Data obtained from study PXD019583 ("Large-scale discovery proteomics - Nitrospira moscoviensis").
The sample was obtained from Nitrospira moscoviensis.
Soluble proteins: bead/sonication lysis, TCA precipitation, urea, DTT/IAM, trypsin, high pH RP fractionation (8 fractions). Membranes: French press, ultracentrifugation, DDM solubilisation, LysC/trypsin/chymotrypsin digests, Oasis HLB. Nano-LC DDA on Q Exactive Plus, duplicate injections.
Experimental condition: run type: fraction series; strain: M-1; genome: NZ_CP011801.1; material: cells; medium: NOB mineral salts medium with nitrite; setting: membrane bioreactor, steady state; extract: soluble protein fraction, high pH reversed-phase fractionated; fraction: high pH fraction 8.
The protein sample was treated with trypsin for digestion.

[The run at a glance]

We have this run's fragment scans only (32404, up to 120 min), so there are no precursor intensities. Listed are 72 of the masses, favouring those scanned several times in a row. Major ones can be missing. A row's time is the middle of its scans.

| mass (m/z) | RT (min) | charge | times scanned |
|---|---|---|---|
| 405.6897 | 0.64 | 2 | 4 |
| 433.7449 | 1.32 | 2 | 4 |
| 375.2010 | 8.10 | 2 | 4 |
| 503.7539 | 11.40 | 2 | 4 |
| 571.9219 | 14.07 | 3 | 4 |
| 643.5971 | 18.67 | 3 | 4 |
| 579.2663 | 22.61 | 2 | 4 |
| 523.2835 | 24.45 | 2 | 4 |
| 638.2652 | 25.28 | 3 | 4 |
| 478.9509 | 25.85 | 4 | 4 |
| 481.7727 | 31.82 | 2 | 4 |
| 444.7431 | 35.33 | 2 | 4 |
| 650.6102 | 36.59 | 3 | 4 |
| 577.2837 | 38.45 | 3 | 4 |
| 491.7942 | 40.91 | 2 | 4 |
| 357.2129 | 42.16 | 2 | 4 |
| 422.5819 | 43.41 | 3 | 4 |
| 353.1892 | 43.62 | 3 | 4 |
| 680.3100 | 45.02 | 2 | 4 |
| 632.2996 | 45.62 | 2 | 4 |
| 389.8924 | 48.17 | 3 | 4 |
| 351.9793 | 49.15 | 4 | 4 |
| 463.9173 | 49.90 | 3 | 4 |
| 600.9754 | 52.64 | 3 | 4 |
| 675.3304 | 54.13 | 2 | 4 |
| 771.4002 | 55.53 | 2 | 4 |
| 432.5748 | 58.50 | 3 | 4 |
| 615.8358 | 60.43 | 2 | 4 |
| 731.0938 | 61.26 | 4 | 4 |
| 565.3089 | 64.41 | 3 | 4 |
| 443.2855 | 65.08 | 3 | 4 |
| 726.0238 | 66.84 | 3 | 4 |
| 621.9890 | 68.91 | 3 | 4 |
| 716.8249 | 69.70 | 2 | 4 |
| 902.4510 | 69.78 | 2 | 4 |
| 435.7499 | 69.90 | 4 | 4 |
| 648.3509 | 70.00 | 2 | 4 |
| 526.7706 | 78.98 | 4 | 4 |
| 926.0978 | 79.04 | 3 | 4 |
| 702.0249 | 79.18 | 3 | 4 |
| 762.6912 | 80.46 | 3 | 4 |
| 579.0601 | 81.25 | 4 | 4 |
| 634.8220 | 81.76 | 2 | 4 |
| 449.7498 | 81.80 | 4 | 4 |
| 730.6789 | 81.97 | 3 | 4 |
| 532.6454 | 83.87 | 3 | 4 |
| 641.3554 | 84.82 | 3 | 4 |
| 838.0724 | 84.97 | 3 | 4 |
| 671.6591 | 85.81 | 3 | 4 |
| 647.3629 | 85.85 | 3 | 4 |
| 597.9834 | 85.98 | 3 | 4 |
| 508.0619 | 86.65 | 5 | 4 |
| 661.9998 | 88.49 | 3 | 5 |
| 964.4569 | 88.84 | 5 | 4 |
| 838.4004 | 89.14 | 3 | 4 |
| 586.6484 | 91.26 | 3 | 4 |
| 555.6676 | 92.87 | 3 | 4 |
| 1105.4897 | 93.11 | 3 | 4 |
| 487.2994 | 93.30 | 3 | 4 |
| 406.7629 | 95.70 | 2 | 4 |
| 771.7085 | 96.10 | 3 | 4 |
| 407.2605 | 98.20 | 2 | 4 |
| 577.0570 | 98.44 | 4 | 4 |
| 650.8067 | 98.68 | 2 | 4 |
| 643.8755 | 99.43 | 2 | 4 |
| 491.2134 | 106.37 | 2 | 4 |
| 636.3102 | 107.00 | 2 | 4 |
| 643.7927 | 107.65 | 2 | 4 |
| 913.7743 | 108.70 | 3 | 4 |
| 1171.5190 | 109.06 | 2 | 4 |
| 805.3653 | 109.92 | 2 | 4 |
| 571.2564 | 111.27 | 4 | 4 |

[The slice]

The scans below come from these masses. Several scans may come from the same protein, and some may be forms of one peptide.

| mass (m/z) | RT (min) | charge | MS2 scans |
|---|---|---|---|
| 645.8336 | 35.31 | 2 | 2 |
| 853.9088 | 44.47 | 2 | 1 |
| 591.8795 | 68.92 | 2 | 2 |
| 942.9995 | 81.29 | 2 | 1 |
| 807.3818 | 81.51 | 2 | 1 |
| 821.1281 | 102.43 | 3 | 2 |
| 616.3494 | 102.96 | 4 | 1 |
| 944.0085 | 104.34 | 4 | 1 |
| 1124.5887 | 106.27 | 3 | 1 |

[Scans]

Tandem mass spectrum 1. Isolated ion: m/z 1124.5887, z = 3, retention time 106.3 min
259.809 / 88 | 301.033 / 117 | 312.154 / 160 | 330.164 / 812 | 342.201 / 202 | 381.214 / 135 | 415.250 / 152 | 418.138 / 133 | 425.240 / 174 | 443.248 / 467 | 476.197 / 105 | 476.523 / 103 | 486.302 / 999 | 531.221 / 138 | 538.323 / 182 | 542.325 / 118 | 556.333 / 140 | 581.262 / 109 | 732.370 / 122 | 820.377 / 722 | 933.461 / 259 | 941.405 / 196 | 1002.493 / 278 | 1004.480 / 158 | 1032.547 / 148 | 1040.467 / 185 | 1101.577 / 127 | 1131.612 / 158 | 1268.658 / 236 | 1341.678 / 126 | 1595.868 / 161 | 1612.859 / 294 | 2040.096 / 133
Interpretation: TLDLLVC[+57.0215]QELFLTETAALAHVVLPAASSMEK isolated at M+1 (0.90)
Annotated peaks:
mz,ion
312.154,b(3)-H2O
330.164,b(3)
342.201,internal LDL
415.250,a(4)
418.138,internal C[+57.0215]QE
425.240,b(4)-H2O
443.248,b(4)
531.221,internal C[+57.0215]QEL
538.323,b(5)-H2O
556.333,b(5)
581.262,y(5)
820.377,y(8)
933.461,y(9)
1032.547,y(10)
1131.612,y(11)
1268.658,y(12)
1612.859,b(30)^2

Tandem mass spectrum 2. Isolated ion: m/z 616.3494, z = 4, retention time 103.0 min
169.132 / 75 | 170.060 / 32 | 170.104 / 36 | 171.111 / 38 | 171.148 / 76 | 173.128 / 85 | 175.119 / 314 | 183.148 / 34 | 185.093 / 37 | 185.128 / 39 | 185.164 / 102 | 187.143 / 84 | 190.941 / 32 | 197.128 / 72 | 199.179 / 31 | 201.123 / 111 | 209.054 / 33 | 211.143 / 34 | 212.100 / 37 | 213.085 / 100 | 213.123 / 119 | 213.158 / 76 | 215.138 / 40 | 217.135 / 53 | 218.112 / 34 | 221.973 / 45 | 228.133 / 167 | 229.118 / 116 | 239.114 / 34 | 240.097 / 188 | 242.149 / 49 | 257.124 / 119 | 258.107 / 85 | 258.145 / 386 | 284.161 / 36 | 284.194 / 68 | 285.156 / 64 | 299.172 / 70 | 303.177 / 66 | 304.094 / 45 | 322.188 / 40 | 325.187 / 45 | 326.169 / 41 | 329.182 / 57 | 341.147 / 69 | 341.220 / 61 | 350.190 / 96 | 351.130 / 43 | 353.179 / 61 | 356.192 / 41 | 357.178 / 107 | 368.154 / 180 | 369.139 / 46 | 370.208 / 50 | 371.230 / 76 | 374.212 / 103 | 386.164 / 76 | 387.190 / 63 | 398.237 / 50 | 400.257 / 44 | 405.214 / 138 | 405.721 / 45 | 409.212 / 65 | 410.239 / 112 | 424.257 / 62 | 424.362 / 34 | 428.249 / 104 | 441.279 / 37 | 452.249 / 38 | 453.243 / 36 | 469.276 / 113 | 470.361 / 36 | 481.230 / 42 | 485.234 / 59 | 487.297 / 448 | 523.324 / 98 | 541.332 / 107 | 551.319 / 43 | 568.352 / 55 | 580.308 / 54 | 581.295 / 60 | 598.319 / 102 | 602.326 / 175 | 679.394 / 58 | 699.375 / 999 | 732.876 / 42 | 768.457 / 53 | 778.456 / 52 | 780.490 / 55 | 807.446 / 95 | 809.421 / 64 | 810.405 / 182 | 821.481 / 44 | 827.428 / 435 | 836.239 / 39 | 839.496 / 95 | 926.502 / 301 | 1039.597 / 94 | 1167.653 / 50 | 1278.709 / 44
Interpretation: SAVLGLLNAVVEQQLVQPDLAQR isolated at M+1 (0.99)
Annotated peaks:
mz,ion
171.111,internal AV
175.119,y(1)
185.093,internal PD-CO
185.128,internal LA
185.164,internal VL-CO
201.123,internal VE-CO
213.085,internal PD
213.158,internal VL
228.133,internal LN
229.118,internal VE
240.097,internal EQ-H2O
242.149,internal QL
257.124,internal QQ
258.107,internal EQ
258.145,b(3)
284.194,internal AVL
285.156,internal NAV
299.172,internal LNA
303.177,y(2)
325.187,internal VQP
326.169,internal PDL
341.147,internal QPD
341.220,internal LLN
350.190,y(6)^2
357.178,internal VEQ
368.154,internal EQQ-H2O
370.208,internal QQL
371.230,b(4)
374.212,y(3)
386.164,internal EQQ
398.237,internal GLLN
400.257,a(5)
405.214,y(7)-H2O^2
410.239,b(5)-H2O
428.249,b(5)
469.276,internal QQLV
485.234,internal VEQQ
487.297,y(4)
523.324,b(6)-H2O
541.332,b(6)
602.326,y(5)
699.375,y(6)
768.457,b(8)
809.421,y(7)-H2O
810.405,y(7)-NH3
821.481,b(9)-H2O
827.428,y(7)
839.496,b(9)
926.502,y(8)
1039.597,y(9)
1167.653,y(10)

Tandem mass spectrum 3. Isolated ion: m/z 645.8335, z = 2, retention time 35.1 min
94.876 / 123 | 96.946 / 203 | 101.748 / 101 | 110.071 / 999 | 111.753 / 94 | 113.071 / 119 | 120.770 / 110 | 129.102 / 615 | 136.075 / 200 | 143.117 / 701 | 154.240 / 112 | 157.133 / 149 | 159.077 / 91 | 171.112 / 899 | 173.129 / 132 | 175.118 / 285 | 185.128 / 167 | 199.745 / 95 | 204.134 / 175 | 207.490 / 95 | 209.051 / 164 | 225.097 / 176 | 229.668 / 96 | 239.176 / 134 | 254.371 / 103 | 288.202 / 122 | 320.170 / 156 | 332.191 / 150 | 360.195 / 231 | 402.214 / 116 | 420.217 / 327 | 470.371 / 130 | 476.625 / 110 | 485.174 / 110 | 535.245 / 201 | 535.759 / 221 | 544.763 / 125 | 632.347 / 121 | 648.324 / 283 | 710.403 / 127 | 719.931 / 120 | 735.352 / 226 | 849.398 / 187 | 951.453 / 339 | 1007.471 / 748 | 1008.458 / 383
Interpretation: VAIGTNSLDSSAR (0.99)
Annotated peaks:
mz,ion
143.117,a(2)
171.112,b(2)
175.118,y(1)
402.214,y(4)-H2O
420.217,y(4)
535.245,y(5)
648.324,y(6)
735.352,y(7)
849.398,y(8)
1007.471,y(10)

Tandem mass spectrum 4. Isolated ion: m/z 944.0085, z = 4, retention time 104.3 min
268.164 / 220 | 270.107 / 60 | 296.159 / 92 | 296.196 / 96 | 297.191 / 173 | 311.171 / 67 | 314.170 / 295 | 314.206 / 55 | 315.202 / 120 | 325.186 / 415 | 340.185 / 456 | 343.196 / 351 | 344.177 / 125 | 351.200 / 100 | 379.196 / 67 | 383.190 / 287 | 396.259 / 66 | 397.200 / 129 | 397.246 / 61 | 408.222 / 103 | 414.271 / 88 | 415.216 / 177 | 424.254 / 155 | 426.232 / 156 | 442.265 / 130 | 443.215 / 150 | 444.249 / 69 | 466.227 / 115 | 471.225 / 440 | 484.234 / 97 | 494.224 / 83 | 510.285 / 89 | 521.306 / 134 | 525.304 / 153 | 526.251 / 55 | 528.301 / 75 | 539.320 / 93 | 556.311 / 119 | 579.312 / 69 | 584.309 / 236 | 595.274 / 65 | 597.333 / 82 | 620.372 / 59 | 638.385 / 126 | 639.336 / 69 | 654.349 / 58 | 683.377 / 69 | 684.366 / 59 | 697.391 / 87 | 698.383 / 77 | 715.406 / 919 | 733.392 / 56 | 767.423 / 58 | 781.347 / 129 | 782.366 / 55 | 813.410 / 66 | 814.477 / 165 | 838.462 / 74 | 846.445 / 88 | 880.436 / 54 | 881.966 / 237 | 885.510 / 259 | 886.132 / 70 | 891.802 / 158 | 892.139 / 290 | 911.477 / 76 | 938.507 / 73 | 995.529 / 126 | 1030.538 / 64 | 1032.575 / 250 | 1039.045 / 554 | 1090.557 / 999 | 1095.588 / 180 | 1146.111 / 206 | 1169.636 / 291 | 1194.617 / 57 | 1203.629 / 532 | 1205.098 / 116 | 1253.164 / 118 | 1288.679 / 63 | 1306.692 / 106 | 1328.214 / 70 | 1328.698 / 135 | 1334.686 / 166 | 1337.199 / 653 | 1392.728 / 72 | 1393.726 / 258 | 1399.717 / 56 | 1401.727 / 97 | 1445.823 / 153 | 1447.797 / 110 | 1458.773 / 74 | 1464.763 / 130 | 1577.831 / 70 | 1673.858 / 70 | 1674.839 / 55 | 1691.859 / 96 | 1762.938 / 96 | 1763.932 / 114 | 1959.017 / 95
Interpretation: GATLVTIEALEPAVDTISNIANLASHHFAVPTTQLR isolated at M+2 (0.99)
Annotated peaks:
mz,ion
268.164,internal PAV
296.159,internal IEA-H2O
296.196,internal TLV-H2O
314.170,internal IEA
314.206,internal TLV
315.202,a(4)
325.186,b(4)-H2O
340.185,internal LEP
343.196,b(4)
344.177,internal TIE
383.190,internal PAVD
414.271,a(5)
415.216,internal TIEA
424.254,b(5)-H2O
442.265,b(5)
484.234,internal PAVDT
525.304,b(6)-H2O
638.385,b(7)-H2O
697.391,y(6)-H2O
698.383,y(6)-NH3
715.406,y(6)
767.423,b(8)-H2O
814.477,y(7)
838.462,b(9)-H2O
846.445,y(15)^2
881.966,y(16)^2
885.510,y(8)
891.802,y(25)^3
892.139,y(25)^3 M+1
938.507,y(17)^2
995.529,y(18)^2
1030.538,y(19)-NH3^2
1032.575,y(9)
1039.045,y(19)^2
1095.588,y(20)^2
1146.111,y(21)^2
1169.636,y(10)
1194.617,y(22)-H2O^2
1203.629,y(22)^2
1253.164,y(23)^2
1288.679,y(24)^2
1306.692,y(11)
1328.698,y(25)-NH3^2
1337.199,y(25)^2
1392.728,y(26)-H2O^2
1393.726,y(12)
1401.727,y(26)^2
1464.763,y(13)
1577.831,y(14)
1673.858,y(15)-H2O
1762.938,y(16)
1763.932,b(18)-H2O

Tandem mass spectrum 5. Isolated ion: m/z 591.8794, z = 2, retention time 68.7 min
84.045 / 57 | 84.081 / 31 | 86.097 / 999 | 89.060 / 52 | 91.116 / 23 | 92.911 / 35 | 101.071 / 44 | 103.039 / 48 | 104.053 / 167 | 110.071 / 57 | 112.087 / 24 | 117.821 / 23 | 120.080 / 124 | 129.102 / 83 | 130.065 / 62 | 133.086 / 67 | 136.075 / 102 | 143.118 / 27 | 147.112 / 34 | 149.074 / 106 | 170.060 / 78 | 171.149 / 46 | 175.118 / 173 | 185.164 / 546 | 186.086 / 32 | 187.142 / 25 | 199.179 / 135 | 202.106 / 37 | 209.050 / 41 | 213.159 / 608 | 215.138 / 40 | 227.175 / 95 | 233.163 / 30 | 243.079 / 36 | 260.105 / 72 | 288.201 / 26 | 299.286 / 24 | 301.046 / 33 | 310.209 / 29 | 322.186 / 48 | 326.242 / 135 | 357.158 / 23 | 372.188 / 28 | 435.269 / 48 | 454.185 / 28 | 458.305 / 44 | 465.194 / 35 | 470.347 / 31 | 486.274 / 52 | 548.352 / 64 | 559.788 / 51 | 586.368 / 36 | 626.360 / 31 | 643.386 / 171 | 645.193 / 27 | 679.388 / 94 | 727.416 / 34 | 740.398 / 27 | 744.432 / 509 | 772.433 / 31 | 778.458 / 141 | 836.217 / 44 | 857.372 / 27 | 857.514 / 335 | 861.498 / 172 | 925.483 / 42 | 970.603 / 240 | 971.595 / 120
Interpretation: LVILTGQGLLR (0.99)
Annotated peaks:
mz,ion
84.045,Imm-Q-NH3
86.097,Imm-L/I
101.071,Imm-Q
112.087,Imm-R-NH3
175.118,y(1)
185.164,a(2)
186.086,internal GQ
187.142,internal LT-CO
199.179,internal IL-CO
213.159,b(2)
215.138,internal LT
227.175,internal IL
288.201,y(2)
326.242,b(3)
458.305,y(4)
586.368,y(5)
626.360,y(6)-NH3
643.386,y(6)
744.432,y(7)
857.514,y(8)
970.603,y(9)
Probably mixed in: MQM[+15.9949]VMLIFR, charge 2, m/z 592.80; its peaks: b(2) 260.105, y(2) 322.186, y(3) 435.269, y(4) 548.352, y(5) 679.388, y(6) 778.458

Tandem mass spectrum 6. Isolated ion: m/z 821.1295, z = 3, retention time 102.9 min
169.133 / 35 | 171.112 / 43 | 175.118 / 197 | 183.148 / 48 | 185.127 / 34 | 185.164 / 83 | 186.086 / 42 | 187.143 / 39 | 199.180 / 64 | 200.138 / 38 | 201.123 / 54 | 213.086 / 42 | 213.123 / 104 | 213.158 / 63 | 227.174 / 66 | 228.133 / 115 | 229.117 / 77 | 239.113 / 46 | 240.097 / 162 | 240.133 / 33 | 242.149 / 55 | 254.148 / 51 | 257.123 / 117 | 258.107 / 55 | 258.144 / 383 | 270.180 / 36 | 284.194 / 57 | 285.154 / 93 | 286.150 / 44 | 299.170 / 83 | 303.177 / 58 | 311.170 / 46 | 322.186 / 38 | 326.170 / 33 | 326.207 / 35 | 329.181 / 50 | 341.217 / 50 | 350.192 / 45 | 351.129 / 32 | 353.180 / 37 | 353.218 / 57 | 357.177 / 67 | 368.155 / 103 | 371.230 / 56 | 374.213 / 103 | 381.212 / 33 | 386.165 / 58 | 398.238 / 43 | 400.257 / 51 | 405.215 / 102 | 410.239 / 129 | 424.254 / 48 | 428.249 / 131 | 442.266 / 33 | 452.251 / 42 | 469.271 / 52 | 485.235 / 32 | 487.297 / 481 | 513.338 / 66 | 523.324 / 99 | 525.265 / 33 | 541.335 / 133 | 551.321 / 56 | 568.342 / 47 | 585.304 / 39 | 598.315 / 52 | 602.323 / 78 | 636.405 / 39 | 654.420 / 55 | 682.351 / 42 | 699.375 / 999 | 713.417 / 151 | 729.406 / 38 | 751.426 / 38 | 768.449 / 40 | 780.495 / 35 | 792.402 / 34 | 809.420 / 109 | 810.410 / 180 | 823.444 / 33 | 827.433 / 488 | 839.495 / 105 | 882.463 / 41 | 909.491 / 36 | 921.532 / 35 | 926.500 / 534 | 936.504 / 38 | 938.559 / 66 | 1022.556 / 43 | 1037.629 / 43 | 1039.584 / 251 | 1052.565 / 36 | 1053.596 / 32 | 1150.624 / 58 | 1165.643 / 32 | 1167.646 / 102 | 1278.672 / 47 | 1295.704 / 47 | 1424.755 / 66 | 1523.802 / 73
Interpretation: SAVLGLLNAVVEQQLVQPDLAQR (0.99)
Annotated peaks:
mz,ion
171.112,internal AV
175.118,y(1)
185.127,internal LA
185.164,internal VL-CO
186.086,internal NA
199.180,internal LL-CO
200.138,internal LN-CO
201.123,internal VE-CO
213.086,internal PD
213.158,internal VL
227.174,internal LL
228.133,internal LN
229.117,internal VE
240.097,internal EQ-H2O
240.133,b(3)-H2O
242.149,internal QL
257.123,internal QQ
258.107,internal EQ
258.144,b(3)
270.180,internal VLG
284.194,internal AVL
285.154,internal NAV
286.150,y(2)-NH3
299.170,internal LNA
303.177,y(2)
326.170,internal PDL
341.217,internal LLN
350.192,y(6)^2
353.218,b(4)-H2O
357.177,internal VEQ
368.155,internal EQQ-H2O
371.230,b(4)
374.213,y(3)
386.165,internal EQQ
398.238,internal GLLN
400.257,a(5)
405.215,y(7)-H2O^2
410.239,b(5)-H2O
428.249,b(5)
469.271,internal QQLV
485.235,internal VEQQ
487.297,y(4)
513.338,a(6)
523.324,b(6)-H2O
525.265,internal PDLAQ
541.335,b(6)
602.323,y(5)
636.405,b(7)-H2O
654.420,b(7)
682.351,y(6)-NH3
699.375,y(6)
751.426,b(8)-NH3
809.420,y(7)-H2O
810.410,y(7)-NH3
827.433,y(7)
839.495,b(9)
921.532,b(10)-NH3
926.500,y(8)
938.559,b(10)
1022.556,y(9)-NH3
1037.629,b(11)
1039.584,y(9)
1150.624,y(10)-NH3
1167.646,y(10)
1278.672,y(11)-NH3
1295.704,y(11)
1424.755,y(12)
1523.802,y(13)

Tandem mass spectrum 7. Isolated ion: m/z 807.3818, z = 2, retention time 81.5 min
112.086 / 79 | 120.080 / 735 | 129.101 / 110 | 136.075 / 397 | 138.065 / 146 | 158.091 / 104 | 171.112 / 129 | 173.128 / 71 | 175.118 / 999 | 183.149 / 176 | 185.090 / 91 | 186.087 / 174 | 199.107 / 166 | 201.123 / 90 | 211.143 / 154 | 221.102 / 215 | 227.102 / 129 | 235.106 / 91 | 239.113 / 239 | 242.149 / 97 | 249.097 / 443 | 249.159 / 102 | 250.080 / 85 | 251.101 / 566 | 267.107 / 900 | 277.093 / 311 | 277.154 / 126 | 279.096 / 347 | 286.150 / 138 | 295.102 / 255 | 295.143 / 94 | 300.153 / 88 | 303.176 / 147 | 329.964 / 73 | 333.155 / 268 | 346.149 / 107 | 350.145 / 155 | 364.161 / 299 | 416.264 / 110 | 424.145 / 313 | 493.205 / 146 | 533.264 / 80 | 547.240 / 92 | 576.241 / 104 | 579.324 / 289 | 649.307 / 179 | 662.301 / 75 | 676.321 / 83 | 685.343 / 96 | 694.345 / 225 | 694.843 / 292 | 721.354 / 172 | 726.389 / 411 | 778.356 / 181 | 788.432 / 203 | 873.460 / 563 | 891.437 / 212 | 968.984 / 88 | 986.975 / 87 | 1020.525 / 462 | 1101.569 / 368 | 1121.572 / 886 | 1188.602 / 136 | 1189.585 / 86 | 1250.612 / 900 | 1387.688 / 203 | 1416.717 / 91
Interpretation: DYFSPLIETQMNR (0.99)
Annotated peaks:
mz,ion
112.086,Imm-R-NH3
120.080,Imm-F
136.075,Imm-Y
158.091,y(1)-NH3
175.118,y(1)
251.101,a(2)
279.096,b(2)
649.307,y(5)
778.356,y(6)
891.437,y(7)
1101.569,y(9)
1188.602,y(10)

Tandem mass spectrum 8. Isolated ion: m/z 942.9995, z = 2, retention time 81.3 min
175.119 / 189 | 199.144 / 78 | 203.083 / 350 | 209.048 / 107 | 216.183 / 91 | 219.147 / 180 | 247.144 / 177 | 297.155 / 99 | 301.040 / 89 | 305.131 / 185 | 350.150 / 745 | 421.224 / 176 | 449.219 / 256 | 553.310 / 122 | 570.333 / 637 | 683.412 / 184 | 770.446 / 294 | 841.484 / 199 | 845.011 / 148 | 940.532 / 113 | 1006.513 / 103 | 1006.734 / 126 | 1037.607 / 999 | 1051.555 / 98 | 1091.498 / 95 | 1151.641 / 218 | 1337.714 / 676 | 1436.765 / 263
Interpretation: AMFVVGENPVASLPAQVR (0.99)
Annotated peaks:
mz,ion
175.119,y(1)
199.144,internal VV
203.083,b(2)
219.147,internal FV-CO
247.144,internal FV
297.155,internal PAQ
350.150,b(3)
421.224,a(4)
449.219,b(4)
553.310,y(5)-NH3
570.333,y(5)
683.412,y(6)
770.446,y(7)
841.484,y(8)
1037.607,y(10)
1151.641,y(11)
1337.714,y(13)
1436.765,y(14)

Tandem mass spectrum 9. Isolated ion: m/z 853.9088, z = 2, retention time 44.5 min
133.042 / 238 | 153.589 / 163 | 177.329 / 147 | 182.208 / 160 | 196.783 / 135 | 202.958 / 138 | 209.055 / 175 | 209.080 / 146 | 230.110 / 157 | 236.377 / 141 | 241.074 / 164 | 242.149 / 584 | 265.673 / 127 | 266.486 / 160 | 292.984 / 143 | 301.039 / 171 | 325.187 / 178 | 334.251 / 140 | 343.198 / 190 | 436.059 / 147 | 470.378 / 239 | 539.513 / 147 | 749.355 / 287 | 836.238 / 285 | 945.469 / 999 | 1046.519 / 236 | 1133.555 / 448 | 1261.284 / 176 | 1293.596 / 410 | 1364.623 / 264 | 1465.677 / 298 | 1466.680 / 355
Interpretation: LQTAC[+57.0215]STPVAEGMSVR (0.90)
Annotated peaks:
mz,ion
133.042,Imm-C(cam)
230.110,internal QT
242.149,b(2)
325.187,b(3)-H2O
343.198,b(3)
749.355,y(7)
945.469,y(9)
1046.519,y(10)
1133.555,y(11)
1293.596,y(12)
1364.623,y(13)
1465.677,y(14)
1466.680,y(14) M+1

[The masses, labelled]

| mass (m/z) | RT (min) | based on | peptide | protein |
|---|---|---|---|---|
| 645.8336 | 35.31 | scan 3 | VAIGTNSLDSSAR | nuoG |
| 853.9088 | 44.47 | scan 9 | LQTAC[+57.0215]STPVAEGMSVR | nuoG |
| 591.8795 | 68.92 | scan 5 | LVILTGQGLLR | nuoG |
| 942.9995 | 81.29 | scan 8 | AMFVVGENPVASLPAQVR | nuoG |
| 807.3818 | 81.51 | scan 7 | DYFSPLIETQMNR | nuoG |
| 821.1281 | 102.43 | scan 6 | SAVLGLLNAVVEQQLVQPDLAQR | nuoG |
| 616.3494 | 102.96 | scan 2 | SAVLGLLNAVVEQQLVQPDLAQR isolated at M+1 | nuoG |
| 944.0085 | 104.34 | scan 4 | GATLVTIEALEPAVDTISNIANLASHHFAVPTTQLR isolated at M+2 | nuoG |
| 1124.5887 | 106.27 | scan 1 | TLDLLVC[+57.0215]QELFLTETAALAHVVLPAASSMEK isolated at M+1 | nuoG |

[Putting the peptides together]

- Scans 1, 2, 3, 4, 5, 6, 7, 8 and 9: 8 peptides of NADH-quinone oxidoreductase (nuoG, A0A0K2G7Z6). These scans cover residues 63-78, 138-150, 339-351, 409-467, 511-521, 616-633 and 640-670 of its 887 residues.